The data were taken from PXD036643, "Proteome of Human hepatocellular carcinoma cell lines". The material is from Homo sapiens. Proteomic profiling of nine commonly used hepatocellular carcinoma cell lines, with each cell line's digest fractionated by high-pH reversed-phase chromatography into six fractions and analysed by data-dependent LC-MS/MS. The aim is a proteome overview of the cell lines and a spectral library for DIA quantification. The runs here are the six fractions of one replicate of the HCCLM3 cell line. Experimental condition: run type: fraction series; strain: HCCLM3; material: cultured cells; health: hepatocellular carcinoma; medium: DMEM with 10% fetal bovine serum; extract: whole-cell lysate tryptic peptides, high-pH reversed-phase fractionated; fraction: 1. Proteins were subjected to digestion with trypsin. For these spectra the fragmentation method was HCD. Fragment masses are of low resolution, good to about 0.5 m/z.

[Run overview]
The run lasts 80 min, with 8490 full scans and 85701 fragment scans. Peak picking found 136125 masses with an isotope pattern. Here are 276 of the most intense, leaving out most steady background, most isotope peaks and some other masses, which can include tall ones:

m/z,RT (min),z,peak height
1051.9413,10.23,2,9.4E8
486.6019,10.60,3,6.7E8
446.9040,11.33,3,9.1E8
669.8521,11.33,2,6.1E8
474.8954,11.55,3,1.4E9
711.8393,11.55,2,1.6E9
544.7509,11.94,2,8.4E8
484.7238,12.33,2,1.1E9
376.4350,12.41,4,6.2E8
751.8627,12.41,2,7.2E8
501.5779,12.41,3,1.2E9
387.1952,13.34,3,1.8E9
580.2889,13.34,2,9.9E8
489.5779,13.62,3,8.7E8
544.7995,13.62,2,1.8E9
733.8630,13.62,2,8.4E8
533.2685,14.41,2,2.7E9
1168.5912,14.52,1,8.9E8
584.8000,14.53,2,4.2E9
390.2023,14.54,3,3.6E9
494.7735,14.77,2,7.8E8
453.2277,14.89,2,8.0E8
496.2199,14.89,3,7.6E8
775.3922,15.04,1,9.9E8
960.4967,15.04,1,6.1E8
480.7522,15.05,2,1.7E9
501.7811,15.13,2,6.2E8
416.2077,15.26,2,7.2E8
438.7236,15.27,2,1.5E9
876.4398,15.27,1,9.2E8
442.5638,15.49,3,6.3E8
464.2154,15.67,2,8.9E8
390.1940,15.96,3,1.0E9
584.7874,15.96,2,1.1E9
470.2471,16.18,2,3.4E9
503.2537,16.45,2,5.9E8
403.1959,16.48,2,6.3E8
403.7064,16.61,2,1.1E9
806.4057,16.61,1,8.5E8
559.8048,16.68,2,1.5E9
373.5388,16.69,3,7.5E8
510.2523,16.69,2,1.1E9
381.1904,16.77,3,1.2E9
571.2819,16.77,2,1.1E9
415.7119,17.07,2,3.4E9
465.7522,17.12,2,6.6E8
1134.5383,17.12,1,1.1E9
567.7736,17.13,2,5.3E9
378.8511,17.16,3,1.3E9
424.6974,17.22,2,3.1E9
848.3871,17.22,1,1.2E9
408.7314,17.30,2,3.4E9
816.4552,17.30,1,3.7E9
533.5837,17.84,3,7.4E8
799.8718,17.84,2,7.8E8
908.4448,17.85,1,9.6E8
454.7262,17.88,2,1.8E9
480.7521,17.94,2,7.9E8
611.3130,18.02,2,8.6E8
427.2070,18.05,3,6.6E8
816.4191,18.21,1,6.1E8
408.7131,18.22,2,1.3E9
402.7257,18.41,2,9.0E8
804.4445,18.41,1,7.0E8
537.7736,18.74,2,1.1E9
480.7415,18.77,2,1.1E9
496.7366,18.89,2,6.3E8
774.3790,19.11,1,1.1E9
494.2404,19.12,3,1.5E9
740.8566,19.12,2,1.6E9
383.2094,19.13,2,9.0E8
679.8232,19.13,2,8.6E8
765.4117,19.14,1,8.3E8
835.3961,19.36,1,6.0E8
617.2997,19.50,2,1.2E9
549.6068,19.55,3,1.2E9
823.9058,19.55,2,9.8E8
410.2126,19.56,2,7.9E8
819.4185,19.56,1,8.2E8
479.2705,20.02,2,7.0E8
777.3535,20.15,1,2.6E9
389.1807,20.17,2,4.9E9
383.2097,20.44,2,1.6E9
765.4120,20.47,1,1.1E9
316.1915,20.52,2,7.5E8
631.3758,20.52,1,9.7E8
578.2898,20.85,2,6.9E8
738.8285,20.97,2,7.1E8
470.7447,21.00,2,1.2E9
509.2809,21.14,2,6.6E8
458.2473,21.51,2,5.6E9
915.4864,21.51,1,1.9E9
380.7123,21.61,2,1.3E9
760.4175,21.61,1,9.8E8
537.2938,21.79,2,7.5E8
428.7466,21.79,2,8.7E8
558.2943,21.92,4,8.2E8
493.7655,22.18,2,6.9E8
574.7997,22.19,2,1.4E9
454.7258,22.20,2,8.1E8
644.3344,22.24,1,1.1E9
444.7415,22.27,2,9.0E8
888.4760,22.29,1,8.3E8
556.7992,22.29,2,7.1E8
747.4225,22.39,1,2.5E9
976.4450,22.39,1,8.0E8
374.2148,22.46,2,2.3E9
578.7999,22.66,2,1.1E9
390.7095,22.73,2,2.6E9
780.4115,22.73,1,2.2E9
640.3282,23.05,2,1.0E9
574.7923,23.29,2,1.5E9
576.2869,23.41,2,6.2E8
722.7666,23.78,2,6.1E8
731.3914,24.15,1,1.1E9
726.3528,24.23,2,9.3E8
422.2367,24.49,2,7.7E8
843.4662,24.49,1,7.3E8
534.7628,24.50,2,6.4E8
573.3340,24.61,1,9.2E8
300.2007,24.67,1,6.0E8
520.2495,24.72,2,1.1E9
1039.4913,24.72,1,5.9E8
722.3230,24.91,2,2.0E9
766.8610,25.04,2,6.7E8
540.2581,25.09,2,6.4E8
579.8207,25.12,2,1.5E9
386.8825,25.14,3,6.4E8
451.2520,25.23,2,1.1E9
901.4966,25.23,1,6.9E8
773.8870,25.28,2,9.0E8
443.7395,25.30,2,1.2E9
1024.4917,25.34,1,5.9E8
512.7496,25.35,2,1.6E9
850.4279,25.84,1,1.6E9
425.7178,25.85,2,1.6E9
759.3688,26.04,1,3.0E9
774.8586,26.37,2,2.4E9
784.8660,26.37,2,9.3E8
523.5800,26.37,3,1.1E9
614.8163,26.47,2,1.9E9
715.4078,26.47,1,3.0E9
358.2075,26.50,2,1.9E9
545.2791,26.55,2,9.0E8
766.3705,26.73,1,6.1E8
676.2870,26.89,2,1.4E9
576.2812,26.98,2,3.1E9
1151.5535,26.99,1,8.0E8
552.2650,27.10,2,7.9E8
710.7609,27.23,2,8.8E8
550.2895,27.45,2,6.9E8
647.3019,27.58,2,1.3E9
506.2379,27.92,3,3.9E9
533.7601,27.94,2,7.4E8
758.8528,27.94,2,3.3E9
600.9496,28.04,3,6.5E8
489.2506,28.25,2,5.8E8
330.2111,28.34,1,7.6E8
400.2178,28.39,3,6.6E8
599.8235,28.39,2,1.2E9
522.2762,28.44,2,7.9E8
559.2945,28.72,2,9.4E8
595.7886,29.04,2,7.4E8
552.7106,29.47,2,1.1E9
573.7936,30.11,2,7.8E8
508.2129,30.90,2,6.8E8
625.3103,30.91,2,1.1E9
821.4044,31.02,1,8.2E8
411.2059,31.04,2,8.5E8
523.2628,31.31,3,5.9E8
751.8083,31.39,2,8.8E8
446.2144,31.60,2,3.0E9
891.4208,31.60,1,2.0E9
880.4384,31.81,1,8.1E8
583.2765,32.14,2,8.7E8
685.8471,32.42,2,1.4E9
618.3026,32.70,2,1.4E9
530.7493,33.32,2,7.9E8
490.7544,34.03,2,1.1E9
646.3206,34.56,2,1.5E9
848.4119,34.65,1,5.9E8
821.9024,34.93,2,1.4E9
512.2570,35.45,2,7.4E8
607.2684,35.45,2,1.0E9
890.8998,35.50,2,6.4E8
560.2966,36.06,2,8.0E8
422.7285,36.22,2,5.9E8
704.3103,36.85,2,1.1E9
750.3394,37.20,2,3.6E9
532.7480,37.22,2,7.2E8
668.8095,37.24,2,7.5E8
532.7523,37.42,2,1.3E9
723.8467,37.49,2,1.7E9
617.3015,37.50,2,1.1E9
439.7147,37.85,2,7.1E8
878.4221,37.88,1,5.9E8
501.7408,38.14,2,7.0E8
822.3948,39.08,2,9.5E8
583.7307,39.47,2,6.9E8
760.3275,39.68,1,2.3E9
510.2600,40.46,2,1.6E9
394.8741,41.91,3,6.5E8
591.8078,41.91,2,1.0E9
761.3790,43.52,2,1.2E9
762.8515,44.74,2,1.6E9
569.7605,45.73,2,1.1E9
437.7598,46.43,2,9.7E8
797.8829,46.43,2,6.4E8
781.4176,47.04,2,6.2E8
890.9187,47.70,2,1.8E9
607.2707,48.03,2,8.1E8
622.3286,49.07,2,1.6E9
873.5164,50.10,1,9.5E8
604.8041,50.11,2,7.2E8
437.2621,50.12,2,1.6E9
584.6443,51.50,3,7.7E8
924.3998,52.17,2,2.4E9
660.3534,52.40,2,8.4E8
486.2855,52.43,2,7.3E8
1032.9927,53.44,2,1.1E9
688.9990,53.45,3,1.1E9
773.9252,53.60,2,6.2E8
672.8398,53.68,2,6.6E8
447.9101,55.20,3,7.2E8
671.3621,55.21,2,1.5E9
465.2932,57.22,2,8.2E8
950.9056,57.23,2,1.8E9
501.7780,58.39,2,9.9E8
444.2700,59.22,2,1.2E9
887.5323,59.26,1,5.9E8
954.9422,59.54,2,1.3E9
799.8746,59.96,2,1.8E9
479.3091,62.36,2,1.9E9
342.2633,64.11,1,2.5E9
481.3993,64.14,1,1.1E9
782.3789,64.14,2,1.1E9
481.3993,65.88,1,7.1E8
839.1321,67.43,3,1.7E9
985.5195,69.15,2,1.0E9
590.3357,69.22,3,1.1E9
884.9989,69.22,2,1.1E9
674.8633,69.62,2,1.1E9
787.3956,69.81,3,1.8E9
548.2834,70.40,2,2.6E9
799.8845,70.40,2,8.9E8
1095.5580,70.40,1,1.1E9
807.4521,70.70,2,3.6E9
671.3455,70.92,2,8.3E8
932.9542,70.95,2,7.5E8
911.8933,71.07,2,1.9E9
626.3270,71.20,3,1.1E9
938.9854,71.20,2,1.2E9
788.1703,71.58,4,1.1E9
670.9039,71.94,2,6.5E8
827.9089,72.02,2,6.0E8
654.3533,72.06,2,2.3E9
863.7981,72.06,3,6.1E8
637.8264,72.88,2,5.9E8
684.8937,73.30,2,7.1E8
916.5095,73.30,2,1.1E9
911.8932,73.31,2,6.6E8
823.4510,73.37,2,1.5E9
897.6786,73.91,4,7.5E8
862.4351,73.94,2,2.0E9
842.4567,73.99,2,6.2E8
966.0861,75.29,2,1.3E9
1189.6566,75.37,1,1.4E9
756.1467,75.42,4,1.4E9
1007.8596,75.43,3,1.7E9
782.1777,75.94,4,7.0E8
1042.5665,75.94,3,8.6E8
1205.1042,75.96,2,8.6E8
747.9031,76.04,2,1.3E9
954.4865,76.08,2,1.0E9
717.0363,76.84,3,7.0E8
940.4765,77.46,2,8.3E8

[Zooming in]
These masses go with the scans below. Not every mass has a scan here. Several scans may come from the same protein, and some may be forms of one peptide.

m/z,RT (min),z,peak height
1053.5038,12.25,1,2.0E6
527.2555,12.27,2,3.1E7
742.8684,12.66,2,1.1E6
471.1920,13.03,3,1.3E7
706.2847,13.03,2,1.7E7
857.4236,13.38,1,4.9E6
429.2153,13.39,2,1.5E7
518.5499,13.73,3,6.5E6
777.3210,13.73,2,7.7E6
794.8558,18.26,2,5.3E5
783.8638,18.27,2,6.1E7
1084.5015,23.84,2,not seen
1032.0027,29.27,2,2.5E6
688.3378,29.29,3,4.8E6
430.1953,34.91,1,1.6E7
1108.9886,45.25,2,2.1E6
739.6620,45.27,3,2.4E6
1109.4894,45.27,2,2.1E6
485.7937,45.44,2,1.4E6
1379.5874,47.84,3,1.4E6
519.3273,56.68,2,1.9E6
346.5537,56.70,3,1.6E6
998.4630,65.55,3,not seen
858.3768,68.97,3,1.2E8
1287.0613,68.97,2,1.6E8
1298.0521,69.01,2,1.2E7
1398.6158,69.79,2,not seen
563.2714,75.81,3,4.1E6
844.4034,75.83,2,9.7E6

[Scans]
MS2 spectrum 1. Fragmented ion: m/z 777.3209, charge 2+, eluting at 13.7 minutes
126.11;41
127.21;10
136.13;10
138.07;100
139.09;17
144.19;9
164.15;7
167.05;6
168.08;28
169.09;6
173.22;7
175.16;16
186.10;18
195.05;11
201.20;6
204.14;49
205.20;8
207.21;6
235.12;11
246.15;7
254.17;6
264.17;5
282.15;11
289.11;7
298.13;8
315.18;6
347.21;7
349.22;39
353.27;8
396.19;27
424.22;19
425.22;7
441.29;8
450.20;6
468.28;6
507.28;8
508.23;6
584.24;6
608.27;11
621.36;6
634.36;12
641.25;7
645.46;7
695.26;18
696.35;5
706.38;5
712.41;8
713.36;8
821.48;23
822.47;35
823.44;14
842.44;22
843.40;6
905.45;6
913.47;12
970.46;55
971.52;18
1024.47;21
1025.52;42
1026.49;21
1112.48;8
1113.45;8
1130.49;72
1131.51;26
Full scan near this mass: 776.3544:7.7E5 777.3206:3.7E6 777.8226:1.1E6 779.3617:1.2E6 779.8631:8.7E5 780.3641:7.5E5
Suggested sequence: AASGHC[Carbamidomethyl]GAFSGSDSSR (0.99)
Source protein: Constitutive coactivator of PPAR-gamma-like protein 1 (FAM120A, Q9NZB2)
Marked peaks:
175.16  y1
349.22  y3
396.19  a5
424.22  b5
425.22  b5+i
584.24  b6
608.27  y6
634.36  y12(2+)
641.25  b7
695.26  y7
696.35  y7+i
706.38  y14(2+)
712.41  b8
842.44  y8
843.40  y8+i
913.47  y9
970.46  y10
971.52  y10+i
1112.48  y11-H2O
1113.45  y11-NH3
1130.49  y11
1131.51  y11+i

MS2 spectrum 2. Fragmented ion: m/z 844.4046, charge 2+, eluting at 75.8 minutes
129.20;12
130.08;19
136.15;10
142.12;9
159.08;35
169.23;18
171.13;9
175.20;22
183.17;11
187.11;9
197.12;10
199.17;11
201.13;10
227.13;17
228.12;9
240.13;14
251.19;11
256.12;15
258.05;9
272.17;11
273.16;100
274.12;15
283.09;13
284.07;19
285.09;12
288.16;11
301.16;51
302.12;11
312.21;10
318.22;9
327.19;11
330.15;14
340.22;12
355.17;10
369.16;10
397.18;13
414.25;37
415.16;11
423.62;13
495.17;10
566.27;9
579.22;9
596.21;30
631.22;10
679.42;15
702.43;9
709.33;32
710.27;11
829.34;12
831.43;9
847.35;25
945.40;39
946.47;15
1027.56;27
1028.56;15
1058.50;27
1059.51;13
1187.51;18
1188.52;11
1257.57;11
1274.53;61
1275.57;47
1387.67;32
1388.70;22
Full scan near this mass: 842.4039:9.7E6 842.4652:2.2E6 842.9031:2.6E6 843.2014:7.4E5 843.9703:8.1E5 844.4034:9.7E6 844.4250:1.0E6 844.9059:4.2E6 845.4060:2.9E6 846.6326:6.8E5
Suggested sequence: NWLSELVHLTC[Carbamidomethyl]C[Carbamidomethyl]R (0.99)
Source protein: Glycerol-3-phosphate acyltransferase 3 (GPAT3, Q53EU6)
Marked peaks:
159.08  imm(W)
175.20  y1
273.16  a2
283.09  b2-H2O
284.07  b2-NH3
301.16  b2
397.18  b3-NH3
414.25  b3
415.16  b3+i
423.62  y6(2+)
495.17  y3
579.22  y4-NH3
596.21  y4
709.33  y5
710.27  y5+i
829.34  y6-NH3
945.40  y7
946.47  y7+i
1058.50  y8
1059.51  y8+i
1187.51  y9
1188.52  y9+i
1257.57  y10-NH3
1274.53  y10
1275.57  y10+i
1387.67  y11
1388.70  y11+i

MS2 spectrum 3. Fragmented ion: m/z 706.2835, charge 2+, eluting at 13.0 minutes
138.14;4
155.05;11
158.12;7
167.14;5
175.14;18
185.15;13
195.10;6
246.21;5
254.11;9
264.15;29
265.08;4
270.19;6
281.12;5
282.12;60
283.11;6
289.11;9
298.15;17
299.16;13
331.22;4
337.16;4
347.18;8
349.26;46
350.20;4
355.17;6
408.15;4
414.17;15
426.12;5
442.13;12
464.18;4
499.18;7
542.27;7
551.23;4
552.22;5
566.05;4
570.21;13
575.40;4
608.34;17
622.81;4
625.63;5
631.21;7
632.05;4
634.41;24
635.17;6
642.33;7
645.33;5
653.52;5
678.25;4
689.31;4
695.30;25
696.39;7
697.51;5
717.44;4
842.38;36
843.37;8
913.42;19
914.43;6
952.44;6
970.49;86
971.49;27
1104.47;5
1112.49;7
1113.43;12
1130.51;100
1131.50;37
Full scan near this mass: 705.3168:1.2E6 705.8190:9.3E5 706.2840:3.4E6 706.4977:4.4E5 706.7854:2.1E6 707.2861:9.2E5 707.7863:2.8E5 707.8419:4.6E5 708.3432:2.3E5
Compared with scan 1, the neutral mass is about 142.07 Da lighter. The peaks in common include scan 1's y3, y6, y7, y8, y9, y10, y11 and y12(2+). Shifted by that mass: that scan's b5 to 282.12 (b3 here), b6 to 442.13 (b4 here), b7 to 499.18 (b5 here), b8 to 570.21 (b6 here).
Suggested sequence: SGHC[Carbamidomethyl]GAFSGSDSSR (0.99)
Source protein: Constitutive coactivator of PPAR-gamma-like protein 1 (FAM120A, Q9NZB2)
Marked peaks:
158.12  y1-NH3
175.14  y1
254.11  a3
264.15  b3-H2O
282.12  b3
331.22  y3-H2O
349.26  y3
350.20  y3+i
414.17  a4
442.13  b4
464.18  y4
499.18  b5
542.27  a6
551.23  y5
552.22  b6-H2O
570.21  b6
608.34  y6
634.41  y12(2+)
678.25  y7-NH3
689.31  a7
695.30  y7
696.39  y7+i
717.44  b7
842.38  y8
913.42  y9
914.43  y9+i
952.44  y10-H2O
970.49  y10
971.49  y10+i
1112.49  y11-H2O
1113.43  y11-NH3
1130.51  y11
1131.50  y11+i

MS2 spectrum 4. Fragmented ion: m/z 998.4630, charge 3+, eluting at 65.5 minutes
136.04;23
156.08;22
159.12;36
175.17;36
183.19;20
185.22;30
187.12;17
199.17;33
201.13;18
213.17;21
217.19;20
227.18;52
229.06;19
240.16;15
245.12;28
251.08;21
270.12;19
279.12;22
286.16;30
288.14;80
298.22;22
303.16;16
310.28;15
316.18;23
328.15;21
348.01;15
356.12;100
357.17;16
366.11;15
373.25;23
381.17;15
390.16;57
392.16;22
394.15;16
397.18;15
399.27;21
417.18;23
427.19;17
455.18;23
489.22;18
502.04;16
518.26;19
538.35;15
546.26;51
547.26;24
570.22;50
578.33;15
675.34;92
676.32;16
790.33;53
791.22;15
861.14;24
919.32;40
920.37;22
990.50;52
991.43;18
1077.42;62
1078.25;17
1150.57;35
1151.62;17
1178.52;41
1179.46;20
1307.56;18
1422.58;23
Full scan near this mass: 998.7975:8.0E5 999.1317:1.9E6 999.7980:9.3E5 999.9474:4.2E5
Suggested sequence: VLDNYLTSPLPEEVDETSAEDEGVSQR via the M+1 peak (0.55) / VLDN[Deamidated]YLTSPLPEEVDETSAEDEGVSQR (0.25)
Source protein: Chloride intracellular channel protein 1 (CLIC1, O00299), if the peptide is right
Marked peaks (best match):
136.04  imm(Y)
175.17  y1
185.22  a2
213.17  b2
245.12  y4(2+)
286.16  y2-NH3
303.16  y2
328.15  b3
373.25  y3-NH3
390.16  y3
489.22  y4
546.26  y5
547.26  y5+i
675.34  y6
676.32  y6+i
790.33  y7
791.22  y7+i
919.32  y8
920.37  y8+i
990.50  y9
991.43  y9+i
1077.42  y10
1078.25  y10+i
1150.57  b21-H2O(2+)
1178.52  y11
1179.46  y11+i
1307.56  y12
1422.58  y13

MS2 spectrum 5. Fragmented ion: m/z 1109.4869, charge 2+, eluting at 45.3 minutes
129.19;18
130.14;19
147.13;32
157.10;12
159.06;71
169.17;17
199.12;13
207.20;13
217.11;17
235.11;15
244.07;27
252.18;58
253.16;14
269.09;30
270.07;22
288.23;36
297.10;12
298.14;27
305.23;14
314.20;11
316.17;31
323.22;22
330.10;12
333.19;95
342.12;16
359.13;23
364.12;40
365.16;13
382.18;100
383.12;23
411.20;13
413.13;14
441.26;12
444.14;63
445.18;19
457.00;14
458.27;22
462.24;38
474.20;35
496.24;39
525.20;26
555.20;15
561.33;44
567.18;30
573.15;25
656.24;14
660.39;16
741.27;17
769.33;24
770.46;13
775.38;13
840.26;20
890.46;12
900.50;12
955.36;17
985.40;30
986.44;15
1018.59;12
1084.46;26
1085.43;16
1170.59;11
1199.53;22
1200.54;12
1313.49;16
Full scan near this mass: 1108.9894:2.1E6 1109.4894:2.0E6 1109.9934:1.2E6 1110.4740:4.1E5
Suggested sequence: LMHNASDSEVDQDDVVEWK via the M+1 peak (0.99)
Source protein: Activity-dependent neuroprotector homeobox protein (ADNP, Q9H2P0)
Marked peaks:
129.19  y1-H2O
130.14  y1-NH3
147.13  y1
159.06  imm(W)
217.11  a2
316.17  y2-NH3
333.19  y2
364.12  b3-H2O
365.16  b3-H2O+i
382.18  b3
383.12  b3+i
462.24  y3
496.24  b4
561.33  y4
567.18  b5
660.39  y5
741.27  a7
769.33  b7
770.46  b7+i
775.38  y6
890.46  y7
985.40  b9
986.44  b9+i
1018.59  y8
1084.46  b10
1085.43  b10+i
1199.53  b11
1200.54  b11+i

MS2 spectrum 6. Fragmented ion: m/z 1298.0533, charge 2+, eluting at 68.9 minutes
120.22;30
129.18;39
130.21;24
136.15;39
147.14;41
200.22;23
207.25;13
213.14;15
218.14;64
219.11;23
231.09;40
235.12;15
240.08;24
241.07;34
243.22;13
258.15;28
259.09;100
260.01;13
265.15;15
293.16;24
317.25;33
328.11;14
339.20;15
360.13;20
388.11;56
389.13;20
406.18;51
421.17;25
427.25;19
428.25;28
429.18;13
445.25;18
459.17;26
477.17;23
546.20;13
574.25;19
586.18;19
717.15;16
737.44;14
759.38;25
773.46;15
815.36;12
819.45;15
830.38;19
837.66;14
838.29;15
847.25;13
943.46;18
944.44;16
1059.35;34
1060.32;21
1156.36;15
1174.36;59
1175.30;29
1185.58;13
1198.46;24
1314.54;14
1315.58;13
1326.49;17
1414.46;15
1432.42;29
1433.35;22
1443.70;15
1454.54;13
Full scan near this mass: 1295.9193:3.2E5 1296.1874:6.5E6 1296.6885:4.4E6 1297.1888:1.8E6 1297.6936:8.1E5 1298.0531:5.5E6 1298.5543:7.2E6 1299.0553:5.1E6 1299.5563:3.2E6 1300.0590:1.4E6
Suggested sequence: unidentified

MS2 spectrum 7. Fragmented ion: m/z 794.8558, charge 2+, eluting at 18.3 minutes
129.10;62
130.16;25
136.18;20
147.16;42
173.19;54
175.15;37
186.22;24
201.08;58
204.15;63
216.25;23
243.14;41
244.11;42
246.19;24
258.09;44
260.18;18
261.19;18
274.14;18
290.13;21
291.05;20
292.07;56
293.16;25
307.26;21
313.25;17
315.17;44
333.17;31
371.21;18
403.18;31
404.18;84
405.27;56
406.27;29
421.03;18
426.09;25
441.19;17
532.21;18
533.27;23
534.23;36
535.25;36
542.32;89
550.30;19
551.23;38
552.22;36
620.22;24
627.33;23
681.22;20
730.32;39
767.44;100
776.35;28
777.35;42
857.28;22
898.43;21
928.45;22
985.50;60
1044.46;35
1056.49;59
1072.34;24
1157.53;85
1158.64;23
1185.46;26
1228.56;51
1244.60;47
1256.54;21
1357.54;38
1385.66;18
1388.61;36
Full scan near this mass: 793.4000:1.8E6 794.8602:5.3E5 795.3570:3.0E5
Suggested sequence: no reliable match

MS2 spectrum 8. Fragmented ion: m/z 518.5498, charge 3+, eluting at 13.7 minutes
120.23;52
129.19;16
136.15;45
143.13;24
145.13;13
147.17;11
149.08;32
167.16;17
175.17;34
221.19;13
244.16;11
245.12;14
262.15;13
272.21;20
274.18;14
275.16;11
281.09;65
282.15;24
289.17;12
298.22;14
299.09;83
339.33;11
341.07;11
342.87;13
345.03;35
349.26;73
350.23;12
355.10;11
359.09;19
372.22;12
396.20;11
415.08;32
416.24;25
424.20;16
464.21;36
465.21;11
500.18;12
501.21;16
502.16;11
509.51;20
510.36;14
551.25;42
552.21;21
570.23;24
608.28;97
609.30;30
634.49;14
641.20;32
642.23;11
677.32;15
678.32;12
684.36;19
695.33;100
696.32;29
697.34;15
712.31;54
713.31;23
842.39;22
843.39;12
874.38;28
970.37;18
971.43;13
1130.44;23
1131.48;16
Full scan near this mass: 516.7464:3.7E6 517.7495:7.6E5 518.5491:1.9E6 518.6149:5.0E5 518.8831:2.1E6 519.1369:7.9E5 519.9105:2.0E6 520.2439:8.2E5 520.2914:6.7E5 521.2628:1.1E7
Same neutral mass as scan 1, in a different charge state and at about the same time. The peaks in common include scan 1's y1, y3, y6, y7, y8, y10, y11 and y12(2+).
Suggested sequence: AASGHC[Carbamidomethyl]GAFSGSDSSR (0.99)
Source protein: Constitutive coactivator of PPAR-gamma-like protein 1 (FAM120A, Q9NZB2)
Marked peaks:
120.23  imm(F)
143.13  b2
175.17  y1
244.16  y2-H2O
245.12  y2-NH3
262.15  y2
349.26  y3
350.23  y3+i
396.20  a5
424.20  b5
464.21  y4
465.21  y4+i
551.25  y5
608.28  y6
609.30  y6+i
634.49  y12(2+)
641.20  b7
642.23  b7+i
677.32  y7-H2O
695.33  y7
696.32  y7+i
712.31  b8
713.31  b8+i
842.39  y8
843.39  y8+i
970.37  y10
971.43  y10+i
1130.44  y11
1131.48  y11+i

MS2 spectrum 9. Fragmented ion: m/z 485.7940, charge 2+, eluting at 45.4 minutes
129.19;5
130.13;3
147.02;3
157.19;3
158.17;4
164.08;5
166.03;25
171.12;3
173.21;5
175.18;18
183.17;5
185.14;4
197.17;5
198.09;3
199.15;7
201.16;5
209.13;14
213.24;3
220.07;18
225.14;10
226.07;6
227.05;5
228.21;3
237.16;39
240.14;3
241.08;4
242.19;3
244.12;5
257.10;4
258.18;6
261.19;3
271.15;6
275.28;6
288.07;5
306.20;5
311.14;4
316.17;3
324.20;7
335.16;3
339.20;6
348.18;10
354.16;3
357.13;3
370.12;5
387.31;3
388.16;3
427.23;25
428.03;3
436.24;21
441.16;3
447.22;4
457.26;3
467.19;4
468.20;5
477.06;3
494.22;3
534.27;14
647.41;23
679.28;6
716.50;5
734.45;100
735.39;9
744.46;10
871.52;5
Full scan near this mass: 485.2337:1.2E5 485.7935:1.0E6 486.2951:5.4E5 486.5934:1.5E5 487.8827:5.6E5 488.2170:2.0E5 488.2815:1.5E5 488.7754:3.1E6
Suggested sequence: VHSIFVLR (0.99)
Source protein: Dol-P-Man:Man(5)GlcNAc(2)-PP-Dol alpha-1,3-mannosyltransferase (ALG3, Q92685)
Marked peaks:
157.19  y1-H2O
158.17  y1-NH3
175.18  y1
209.13  a2
220.07  b2-NH3
237.16  b2
271.15  y2-NH3
306.20  b3-H2O
324.20  b3
387.31  y3
427.23  y7-H2O(2+)
436.24  y7(2+)
534.27  y4
647.41  y5
716.50  y6-H2O
734.45  y6
735.39  y6+i
871.52  y7

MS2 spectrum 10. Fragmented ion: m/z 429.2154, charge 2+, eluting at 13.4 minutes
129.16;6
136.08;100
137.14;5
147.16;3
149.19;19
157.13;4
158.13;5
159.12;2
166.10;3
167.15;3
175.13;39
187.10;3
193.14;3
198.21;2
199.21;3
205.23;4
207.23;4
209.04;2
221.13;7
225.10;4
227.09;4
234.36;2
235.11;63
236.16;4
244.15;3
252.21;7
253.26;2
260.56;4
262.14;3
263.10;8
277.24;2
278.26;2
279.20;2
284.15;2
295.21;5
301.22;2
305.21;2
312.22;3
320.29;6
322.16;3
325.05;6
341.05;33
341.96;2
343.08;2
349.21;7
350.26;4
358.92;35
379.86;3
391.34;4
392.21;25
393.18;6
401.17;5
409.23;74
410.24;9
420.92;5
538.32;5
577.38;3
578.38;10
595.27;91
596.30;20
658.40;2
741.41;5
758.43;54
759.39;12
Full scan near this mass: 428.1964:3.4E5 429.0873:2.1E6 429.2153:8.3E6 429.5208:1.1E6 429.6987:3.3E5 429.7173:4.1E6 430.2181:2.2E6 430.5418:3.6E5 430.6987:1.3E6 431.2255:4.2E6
Suggested sequence: VYGEPHR (0.99)
Source protein: Protein transport protein Sec24A (SEC24A, O95486)
Marked peaks:
136.08  imm(Y)
157.13  y1-H2O
158.13  y1-NH3
175.13  y1
235.11  a2
263.10  b2
312.22  y2
320.29  b3
392.21  y3-NH3
393.18  y3-NH3+i
409.23  y3
410.24  y3+i
538.32  y4
577.38  y5-H2O
595.27  y5
596.30  y5+i
758.43  y6
759.39  y6+i

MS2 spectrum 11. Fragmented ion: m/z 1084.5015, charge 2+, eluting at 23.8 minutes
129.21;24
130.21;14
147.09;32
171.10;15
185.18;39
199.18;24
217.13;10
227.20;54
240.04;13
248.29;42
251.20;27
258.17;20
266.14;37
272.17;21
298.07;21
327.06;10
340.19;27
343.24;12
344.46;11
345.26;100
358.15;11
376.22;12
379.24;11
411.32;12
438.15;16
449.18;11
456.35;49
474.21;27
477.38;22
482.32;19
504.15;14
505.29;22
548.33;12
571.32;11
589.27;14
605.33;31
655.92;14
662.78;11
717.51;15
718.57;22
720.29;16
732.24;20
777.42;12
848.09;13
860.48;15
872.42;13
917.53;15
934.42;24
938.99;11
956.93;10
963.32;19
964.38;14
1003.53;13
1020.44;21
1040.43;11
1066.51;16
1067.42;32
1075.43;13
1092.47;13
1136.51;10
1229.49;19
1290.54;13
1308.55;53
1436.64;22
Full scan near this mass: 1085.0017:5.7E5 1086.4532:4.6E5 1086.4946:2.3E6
Suggested sequence: IAAPELHKGDSDSEEDEPTK (0.99)
Source protein: Proline-rich protein PRCC (PRCC, Q92733)
Marked peaks:
129.21  y1-H2O
147.09  y1
185.18  b2
248.29  y2
345.26  y3
474.21  y4
482.32  b5
571.32  y5-H2O
589.27  y5
848.09  b16(2+)
860.48  b8
917.53  b9
934.42  y8
956.93  y17(2+)
1075.43  precursor-H2O(2+)
1136.51  y10
1290.54  y12-H2O
1308.55  y12
1436.64  y13

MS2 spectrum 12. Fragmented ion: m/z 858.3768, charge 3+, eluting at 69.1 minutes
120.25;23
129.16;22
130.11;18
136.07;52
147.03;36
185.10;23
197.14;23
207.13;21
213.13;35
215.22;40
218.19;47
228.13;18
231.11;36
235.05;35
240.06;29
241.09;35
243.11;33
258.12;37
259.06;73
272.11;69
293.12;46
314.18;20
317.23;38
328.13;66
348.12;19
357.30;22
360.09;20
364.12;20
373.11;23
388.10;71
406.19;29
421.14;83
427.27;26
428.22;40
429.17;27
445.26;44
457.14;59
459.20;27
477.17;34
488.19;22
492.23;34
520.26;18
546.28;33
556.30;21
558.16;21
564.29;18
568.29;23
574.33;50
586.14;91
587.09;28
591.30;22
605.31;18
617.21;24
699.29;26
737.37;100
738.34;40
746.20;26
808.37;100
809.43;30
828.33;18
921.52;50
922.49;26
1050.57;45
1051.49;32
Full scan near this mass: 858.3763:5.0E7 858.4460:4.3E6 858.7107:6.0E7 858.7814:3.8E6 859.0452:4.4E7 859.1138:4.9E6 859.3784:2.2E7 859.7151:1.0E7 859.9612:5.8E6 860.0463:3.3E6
Suggested sequence: EEFASTC[Carbamidomethyl]PDDEEIELAYEQVAK (0.99)
Source protein: Chloride intracellular channel protein 1 (CLIC1, O00299)
Marked peaks:
129.16  y1-H2O
136.07  imm(Y)
147.03  y1
218.19  y2
231.11  a2
241.09  b2-H2O
259.06  b2
317.23  y3
388.10  b3-H2O
406.19  b3
427.27  y4-H2O
445.26  y4
459.20  b4-H2O
477.17  b4
556.30  y5-H2O
564.29  b5
574.33  y5
737.37  y6
738.34  y6+i
808.37  y7
809.43  y7+i
921.52  y8
922.49  y8+i
1050.57  y9
1051.49  y9+i

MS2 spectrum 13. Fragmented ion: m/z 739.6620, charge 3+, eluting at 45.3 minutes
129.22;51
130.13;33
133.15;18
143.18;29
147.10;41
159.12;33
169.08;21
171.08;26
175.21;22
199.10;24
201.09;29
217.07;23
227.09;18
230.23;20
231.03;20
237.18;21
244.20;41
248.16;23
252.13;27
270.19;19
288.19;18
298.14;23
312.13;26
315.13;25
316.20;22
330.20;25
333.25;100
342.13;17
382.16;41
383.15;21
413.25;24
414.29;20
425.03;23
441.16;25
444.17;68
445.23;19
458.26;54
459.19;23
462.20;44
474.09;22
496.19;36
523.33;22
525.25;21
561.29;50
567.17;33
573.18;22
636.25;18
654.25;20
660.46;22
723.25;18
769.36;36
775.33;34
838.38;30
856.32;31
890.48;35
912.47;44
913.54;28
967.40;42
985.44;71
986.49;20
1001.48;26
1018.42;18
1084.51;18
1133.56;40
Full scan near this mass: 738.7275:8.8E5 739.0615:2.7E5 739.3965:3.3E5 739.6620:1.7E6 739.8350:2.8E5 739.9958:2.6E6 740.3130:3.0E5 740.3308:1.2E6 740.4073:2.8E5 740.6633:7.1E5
Suggested sequence: LMHNASDSEVDQDDVVEWK (0.99)
Source protein: Activity-dependent neuroprotector homeobox protein (ADNP, Q9H2P0)
Marked peaks:
147.10  y1
159.12  imm(W)
217.07  a2
227.09  b2-H2O
315.13  y2-H2O
333.25  y2
382.16  b3
462.20  y3
496.19  b4
561.29  y4
567.17  b5 or y9(2+)
636.25  b6-H2O
654.25  b6
660.46  y5
769.36  b7
775.33  y6
838.38  b8-H2O
856.32  b8
890.48  y7
967.40  b9-H2O
985.44  b9
986.49  b9+i
1001.48  y8-NH3
1018.42  y8
1084.51  b10
1133.56  y9

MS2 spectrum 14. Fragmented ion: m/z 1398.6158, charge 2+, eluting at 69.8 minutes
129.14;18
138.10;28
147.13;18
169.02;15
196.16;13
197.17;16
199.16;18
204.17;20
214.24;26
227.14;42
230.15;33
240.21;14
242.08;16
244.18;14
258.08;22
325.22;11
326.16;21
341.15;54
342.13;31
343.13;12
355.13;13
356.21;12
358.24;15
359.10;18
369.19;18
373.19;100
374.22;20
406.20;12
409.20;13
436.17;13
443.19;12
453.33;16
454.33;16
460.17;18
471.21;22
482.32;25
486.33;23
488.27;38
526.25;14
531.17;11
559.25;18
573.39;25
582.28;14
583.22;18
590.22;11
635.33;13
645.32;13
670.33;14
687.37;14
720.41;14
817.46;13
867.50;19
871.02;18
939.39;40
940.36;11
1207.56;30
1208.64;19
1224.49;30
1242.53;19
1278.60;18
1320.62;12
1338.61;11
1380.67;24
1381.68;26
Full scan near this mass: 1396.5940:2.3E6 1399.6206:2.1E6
Suggested sequence: QITQEEDDSDEEVAPENFFSLPEK (0.90)
Source protein: Proline-rich protein PRCC (PRCC, Q92733)
Marked peaks:
129.14  y1-H2O
147.13  y1
214.24  a2
242.08  b2
258.08  y2-H2O
325.22  b3-H2O
326.16  b3-NH3
343.13  b3
373.19  y3
374.22  y3+i
443.19  a4
471.21  b4
486.33  y4
573.39  y5
582.28  b5-H2O
583.22  b5-NH3
720.41  y6
867.50  y7
1207.56  y10
1208.64  y10+i
1278.60  y11

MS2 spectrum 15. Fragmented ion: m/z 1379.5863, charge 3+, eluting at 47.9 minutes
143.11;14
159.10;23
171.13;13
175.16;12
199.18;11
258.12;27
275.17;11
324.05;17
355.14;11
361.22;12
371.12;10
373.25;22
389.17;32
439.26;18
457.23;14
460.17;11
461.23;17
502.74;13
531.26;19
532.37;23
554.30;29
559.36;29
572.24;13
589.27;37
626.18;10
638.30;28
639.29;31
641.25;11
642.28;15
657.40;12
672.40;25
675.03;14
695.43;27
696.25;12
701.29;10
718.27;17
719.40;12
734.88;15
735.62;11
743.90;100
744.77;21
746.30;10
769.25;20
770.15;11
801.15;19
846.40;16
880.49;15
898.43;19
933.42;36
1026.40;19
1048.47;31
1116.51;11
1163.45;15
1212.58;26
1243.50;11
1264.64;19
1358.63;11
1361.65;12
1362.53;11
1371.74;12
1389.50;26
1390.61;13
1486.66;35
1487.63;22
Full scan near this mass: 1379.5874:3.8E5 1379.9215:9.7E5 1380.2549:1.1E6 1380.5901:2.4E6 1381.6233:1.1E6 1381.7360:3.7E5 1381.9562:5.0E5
Suggested sequence: AVSDWIDEQEKGSSEQAESDNMDVPPEDDSKEGAGEQK (0.90)
Source protein: Interleukin enhancer-binding factor 3 (ILF3, Q12906)
Marked peaks:
143.11  a2
159.10  imm(W)
171.13  b2
258.12  b3
275.17  y2
355.14  b4-H2O
373.25  b4
461.23  y4
531.26  a5
532.37  y5
559.36  b5
572.24  y6-NH3
589.27  y6
672.40  b6
695.43  y13(2+)
701.29  y7-NH3
718.27  y7
743.90  y14(2+)
769.25  b7-H2O
770.15  b7-H2O+i
846.40  y8
898.43  b8-H2O or y25(3+)
933.42  y9
1026.40  b9-H2O
1048.47  y10
1163.45  y11
1358.63  b12
1389.50  y13
1390.61  y13+i
1486.66  y14

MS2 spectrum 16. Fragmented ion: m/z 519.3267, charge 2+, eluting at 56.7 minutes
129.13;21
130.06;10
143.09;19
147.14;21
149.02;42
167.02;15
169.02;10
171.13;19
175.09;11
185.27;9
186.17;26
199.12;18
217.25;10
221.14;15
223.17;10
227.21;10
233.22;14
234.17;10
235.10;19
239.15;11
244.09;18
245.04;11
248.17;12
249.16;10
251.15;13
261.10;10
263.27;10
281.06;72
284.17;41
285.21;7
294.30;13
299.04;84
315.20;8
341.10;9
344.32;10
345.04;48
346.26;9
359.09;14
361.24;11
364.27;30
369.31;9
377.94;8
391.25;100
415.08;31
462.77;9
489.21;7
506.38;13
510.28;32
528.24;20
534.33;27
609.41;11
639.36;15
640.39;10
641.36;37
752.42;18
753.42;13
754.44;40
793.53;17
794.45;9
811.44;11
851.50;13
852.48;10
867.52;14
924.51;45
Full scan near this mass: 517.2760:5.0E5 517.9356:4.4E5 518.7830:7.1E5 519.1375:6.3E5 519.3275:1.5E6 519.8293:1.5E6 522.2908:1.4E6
Suggested sequence: LGLLLHPFK (0.99)
Source protein: Protein transport protein Sec24A (SEC24A, O95486)
Marked peaks:
143.09  a2
147.14  y1
171.13  b2
284.17  b3
294.30  y2
377.94  y6(2+)
391.25  y3
462.77  y8(2+)
510.28  precursor-H2O(2+)
528.24  y4
641.36  y5
754.44  y6
867.52  y7
924.51  y8

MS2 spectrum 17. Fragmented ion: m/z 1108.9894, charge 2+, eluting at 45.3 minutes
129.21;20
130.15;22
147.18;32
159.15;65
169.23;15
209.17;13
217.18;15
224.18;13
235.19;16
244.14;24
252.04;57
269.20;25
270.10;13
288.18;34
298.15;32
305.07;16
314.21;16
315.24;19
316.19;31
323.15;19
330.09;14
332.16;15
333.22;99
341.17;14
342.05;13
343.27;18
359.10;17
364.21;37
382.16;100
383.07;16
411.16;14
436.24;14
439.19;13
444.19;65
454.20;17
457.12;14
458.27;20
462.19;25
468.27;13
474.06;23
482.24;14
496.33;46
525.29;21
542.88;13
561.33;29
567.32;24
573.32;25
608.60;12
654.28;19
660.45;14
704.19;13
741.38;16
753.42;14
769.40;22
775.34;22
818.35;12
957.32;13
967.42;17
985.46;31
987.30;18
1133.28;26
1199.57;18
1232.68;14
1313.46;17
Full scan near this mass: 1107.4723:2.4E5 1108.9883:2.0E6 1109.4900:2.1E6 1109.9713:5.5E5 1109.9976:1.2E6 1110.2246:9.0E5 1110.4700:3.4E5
Same neutral mass as scan 13, at another charge and at about the same time. Recurring here: scan 13's b7, b9, y1, y2, y3, y4, y5 and y6.
Suggested sequence: LMHNASDSEVDQDDVVEWK (0.99)
Source protein: Activity-dependent neuroprotector homeobox protein (ADNP, Q9H2P0)
Marked peaks:
129.21  y1-H2O
130.15  y1-NH3
147.18  y1
159.15  imm(W)
217.18  a2
315.24  y2-H2O
316.19  y2-NH3
333.22  y2
364.21  b3-H2O
382.16  b3
383.07  b3+i
462.19  y3
468.27  a4
496.33  b4
542.88  b10(2+)
561.33  y4
567.32  b5
654.28  b6
660.45  y5
741.38  a7
769.40  b7
775.34  y6
967.42  b9-H2O
985.46  b9
1199.57  b11
1232.68  y10

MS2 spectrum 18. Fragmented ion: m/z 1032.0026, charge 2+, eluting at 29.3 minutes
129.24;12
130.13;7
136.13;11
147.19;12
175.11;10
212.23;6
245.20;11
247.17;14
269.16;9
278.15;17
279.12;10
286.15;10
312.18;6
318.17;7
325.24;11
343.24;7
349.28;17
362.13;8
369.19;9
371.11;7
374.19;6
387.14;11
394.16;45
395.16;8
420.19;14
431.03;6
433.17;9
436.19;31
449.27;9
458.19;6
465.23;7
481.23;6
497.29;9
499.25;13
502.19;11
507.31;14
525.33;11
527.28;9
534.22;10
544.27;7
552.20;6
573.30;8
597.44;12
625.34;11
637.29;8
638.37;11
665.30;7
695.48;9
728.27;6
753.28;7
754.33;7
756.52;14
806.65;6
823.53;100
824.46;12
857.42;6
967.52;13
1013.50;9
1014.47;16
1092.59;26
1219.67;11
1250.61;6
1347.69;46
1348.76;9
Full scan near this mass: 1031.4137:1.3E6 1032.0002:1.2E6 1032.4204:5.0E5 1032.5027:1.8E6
Suggested sequence: GLDEEATPGTPGDPARPPASK (0.99)
Source protein: Cytoplasmic tRNA 2-thiolation protein 1 (CTU1, Q7Z7A3)
Marked peaks:
147.19  y1
269.16  b3-NH3
286.15  b3
387.14  a4
481.23  y5-H2O
499.25  y5
544.27  b5
597.44  y12(2+)
637.29  y6-H2O
638.37  y6-NH3
823.53  y8
824.46  y8+i
1092.59  y11
1250.61  y13
1347.69  y14
1348.76  y14+i

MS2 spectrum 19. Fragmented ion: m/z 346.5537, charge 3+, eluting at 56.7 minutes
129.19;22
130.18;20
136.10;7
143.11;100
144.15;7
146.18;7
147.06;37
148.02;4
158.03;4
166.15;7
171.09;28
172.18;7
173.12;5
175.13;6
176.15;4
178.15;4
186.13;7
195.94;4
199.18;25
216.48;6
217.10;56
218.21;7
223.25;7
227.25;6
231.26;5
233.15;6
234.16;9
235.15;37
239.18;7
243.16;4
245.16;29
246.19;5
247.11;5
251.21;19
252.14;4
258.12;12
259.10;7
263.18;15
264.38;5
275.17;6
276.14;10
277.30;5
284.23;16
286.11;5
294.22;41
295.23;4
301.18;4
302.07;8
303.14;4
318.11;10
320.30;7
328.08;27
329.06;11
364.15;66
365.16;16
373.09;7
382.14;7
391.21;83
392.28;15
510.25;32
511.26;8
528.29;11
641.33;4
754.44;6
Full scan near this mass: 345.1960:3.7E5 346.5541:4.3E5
The same neutral mass as scan 16, in a different charge state and at about the same time. Shared peaks include scan 16's b2, b3, y1, y2, y3, y4, y5 and y6.
Suggested sequence: LGLLLHPFK (0.99)
Source protein: Protein transport protein Sec24A (SEC24A, O95486)
Marked peaks:
143.11  a2
147.06  y1
171.09  b2
199.18  b4(2+)
276.14  y2-H2O
284.23  b3
294.22  y2
391.21  y3
392.28  y3+i
510.25  b5
528.29  y4
641.33  y5
754.44  y6

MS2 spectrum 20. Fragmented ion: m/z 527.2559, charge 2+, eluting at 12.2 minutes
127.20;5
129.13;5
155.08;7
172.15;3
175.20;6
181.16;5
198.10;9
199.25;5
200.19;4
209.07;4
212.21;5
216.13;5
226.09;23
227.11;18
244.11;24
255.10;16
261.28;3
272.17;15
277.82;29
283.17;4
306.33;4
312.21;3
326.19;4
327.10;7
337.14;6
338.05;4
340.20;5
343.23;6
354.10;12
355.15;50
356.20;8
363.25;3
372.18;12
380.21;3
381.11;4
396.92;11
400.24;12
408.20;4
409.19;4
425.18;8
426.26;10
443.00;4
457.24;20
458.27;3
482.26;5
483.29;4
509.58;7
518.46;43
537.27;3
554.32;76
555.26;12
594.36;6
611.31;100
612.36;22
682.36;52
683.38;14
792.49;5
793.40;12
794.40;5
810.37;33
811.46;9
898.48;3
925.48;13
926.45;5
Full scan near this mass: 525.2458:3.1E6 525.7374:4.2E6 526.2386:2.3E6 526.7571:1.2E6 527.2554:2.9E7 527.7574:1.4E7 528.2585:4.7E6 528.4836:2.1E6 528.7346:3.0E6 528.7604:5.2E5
Suggested sequence: QDQAGPGGAPR (0.99)
Source protein: Putative lipid scramblase CLPTM1 (CLPTM1, O96005)
Marked peaks:
175.20  y1
216.13  a2
226.09  b2-H2O
244.11  b2
255.10  y2-NH3
272.17  y2
277.82  y6(2+)
326.19  y3-NH3
343.23  y3
354.10  b3-H2O
355.15  b3-NH3
356.20  b3-NH3+i
372.18  b3
400.24  y4
425.18  b4-H2O
426.26  b4-NH3
457.24  y5
458.27  y5+i
482.26  b5-H2O
518.46  precursor-H2O(2+)
537.27  y6-NH3
554.32  y6
555.26  y6+i
594.36  y7-NH3
611.31  y7
612.36  y7+i
682.36  y8
683.38  y8+i
793.40  y9-NH3
794.40  y9-NH3+i
810.37  y9
811.46  y9+i
925.48  y10
926.45  y10+i

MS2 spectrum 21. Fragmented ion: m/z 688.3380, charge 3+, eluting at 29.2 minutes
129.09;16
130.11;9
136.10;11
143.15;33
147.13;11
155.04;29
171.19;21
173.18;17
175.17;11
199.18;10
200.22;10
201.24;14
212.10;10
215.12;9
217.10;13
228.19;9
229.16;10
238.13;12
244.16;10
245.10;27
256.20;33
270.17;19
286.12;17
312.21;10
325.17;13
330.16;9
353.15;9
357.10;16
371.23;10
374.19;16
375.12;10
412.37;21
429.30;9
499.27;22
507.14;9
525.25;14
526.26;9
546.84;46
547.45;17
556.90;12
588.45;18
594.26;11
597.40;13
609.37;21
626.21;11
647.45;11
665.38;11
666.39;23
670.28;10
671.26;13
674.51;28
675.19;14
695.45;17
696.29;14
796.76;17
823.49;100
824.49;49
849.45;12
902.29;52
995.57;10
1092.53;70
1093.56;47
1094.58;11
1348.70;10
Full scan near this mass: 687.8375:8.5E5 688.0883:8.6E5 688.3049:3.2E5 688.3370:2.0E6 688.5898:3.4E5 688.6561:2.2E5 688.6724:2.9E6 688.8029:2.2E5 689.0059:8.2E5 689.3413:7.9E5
The same neutral mass as scan 18, in a different charge state and at about the same time. The peaks in common include that scan's b3, y1, y5, y8, y11 and y12(2+).
Suggested sequence: GLDEEATPGTPGDPARPPASK (0.99)
Source protein: Cytoplasmic tRNA 2-thiolation protein 1 (CTU1, Q7Z7A3)
Marked peaks:
129.09  y1-H2O
143.15  a2
147.13  y1
171.19  b2
217.10  y2-NH3
286.12  b3
412.37  y8(2+)
499.27  y5
546.84  y11(2+)
588.45  y12-H2O(2+)
597.40  y12(2+)
665.38  y14-H2O(2+)
674.51  y14(2+)
823.49  y8
824.49  y8+i
995.57  y10
1092.53  y11
1093.56  y11+i

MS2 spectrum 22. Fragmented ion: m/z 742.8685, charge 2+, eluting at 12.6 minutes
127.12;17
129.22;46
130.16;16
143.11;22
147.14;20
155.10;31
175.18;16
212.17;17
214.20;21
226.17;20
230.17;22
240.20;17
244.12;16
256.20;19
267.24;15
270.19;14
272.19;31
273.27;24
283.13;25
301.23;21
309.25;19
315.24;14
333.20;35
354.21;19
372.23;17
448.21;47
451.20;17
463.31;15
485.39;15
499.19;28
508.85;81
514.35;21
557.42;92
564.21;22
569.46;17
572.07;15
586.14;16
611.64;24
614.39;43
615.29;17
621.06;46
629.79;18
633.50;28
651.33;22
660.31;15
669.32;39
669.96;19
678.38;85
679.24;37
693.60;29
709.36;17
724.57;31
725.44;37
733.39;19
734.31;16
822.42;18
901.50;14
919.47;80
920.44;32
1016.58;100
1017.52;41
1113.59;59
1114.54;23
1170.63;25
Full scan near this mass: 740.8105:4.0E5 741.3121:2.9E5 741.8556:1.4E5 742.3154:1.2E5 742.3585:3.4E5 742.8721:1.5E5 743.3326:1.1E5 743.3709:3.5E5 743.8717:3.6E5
Suggested sequence: AAATGPPPGNTSSTQK (0.99)
Source protein: Activity-dependent neuroprotector homeobox protein (ADNP, Q9H2P0)
Marked peaks:
129.22  y1-H2O
143.11  b2
147.14  y1
214.20  b3
315.24  b4
354.21  b5-H2O
372.23  b5
451.20  b6-H2O
463.31  y4
508.85  y10(2+)
557.42  y11(2+)
586.14  y12(2+)
651.33  y6
822.42  y8
901.50  y9-H2O
919.47  y9
920.44  y9+i
1016.58  y10
1017.52  y10+i
1113.59  y11
1114.54  y11+i
1170.63  y12

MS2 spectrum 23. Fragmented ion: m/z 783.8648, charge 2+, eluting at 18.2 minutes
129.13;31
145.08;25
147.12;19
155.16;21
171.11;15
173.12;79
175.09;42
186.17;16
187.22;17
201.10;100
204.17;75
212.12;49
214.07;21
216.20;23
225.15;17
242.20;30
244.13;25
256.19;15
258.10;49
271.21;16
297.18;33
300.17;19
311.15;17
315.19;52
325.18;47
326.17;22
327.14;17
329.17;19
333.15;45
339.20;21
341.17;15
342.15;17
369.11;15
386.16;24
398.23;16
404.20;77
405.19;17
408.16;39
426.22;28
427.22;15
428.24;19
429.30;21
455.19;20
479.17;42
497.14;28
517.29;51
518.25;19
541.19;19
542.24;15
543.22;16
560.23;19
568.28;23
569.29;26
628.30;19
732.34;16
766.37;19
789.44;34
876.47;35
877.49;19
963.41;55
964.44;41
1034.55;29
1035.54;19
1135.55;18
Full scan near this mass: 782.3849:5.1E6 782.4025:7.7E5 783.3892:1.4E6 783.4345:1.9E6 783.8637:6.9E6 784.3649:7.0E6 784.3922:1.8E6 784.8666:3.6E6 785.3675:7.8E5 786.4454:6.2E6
Suggested sequence: AEGSSTASSGSQLAEGK (0.99)
Source protein: Constitutive coactivator of PPAR-gamma-like protein 1 (FAM120A, Q9NZB2)
Marked peaks:
129.13  y1-H2O
147.12  y1
173.12  a2
186.17  y2-H2O
201.10  b2
204.17  y2
258.10  b3
315.19  y3-H2O
333.15  y3
386.16  y4-H2O or y8-H2O(2+)
404.20  y4
405.19  y4+i
517.29  y5
518.25  y5+i
568.28  y12(2+)
628.30  y6-NH3
732.34  y7
789.44  y8
876.47  y9
877.49  y9+i
963.41  y10
964.44  y10+i
1034.55  y11
1035.54  y11+i
1135.55  y12

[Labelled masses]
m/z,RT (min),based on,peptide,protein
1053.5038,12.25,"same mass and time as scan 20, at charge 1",QDQAGPGGAPR,CLPTM1
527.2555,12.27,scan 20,QDQAGPGGAPR,CLPTM1
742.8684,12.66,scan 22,AAATGPPPGNTSSTQK,ADNP
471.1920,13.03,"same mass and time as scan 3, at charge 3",SGHC[Carbamidomethyl]GAFSGSDSSR,FAM120A
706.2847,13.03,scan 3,SGHC[Carbamidomethyl]GAFSGSDSSR,FAM120A
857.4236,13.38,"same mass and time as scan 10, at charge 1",VYGEPHR,SEC24A
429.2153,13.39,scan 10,VYGEPHR,SEC24A
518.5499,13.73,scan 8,AASGHC[Carbamidomethyl]GAFSGSDSSR,FAM120A
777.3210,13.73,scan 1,AASGHC[Carbamidomethyl]GAFSGSDSSR,FAM120A
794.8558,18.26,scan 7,unlabelled,-
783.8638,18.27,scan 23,AEGSSTASSGSQLAEGK,FAM120A
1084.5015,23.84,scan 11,IAAPELHKGDSDSEEDEPTK,PRCC
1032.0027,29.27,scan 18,GLDEEATPGTPGDPARPPASK,CTU1
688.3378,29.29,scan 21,GLDEEATPGTPGDPARPPASK,CTU1
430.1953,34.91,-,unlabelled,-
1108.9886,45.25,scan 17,LMHNASDSEVDQDDVVEWK,ADNP
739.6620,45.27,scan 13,LMHNASDSEVDQDDVVEWK,ADNP
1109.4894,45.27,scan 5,LMHNASDSEVDQDDVVEWK via the M+1 peak,ADNP
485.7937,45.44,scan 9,VHSIFVLR,ALG3
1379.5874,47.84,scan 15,AVSDWIDEQEKGSSEQAESDNMDVPPEDDSKEGAGEQK,ILF3
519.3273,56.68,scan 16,LGLLLHPFK,SEC24A
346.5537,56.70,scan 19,LGLLLHPFK,SEC24A
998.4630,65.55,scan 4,VLDNYLTSPLPEEVDETSAEDEGVSQR via the M+1 peak (uncertain),"CLIC1, if the peptide is right"
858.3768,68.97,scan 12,EEFASTC[Carbamidomethyl]PDDEEIELAYEQVAK,CLIC1
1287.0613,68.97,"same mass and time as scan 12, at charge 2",EEFASTC[Carbamidomethyl]PDDEEIELAYEQVAK,CLIC1
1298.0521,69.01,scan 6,unlabelled,-
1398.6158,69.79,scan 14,QITQEEDDSDEEVAPENFFSLPEK,PRCC
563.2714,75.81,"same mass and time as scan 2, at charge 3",NWLSELVHLTC[Carbamidomethyl]C[Carbamidomethyl]R,GPAT3
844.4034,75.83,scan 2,NWLSELVHLTC[Carbamidomethyl]C[Carbamidomethyl]R,GPAT3

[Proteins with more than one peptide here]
- Scans 1, 3, 8 and 23: 3 peptides of Constitutive coactivator of PPAR-gamma-like protein 1 (FAM120A, Q9NZB2). These scans cover residues 503-519 and 914-929 of its 1118 residues.
- Scans 5, 13, 17 and 22: 2 peptides of Activity-dependent neuroprotector homeobox protein (ADNP, Q9H2P0). These scans cover residues 430-445 and 948-966 of its 1102 residues.
- Scans 10, 16 and 19: 2 peptides of Protein transport protein Sec24A (SEC24A, O95486). These scans cover residues 407-415 and 473-479 of its 1093 residues.
- Scans 11 and 14: 2 peptides of Proline-rich protein PRCC (PRCC, Q92733). These scans cover residues 147-166 and 259-282 of its 491 residues.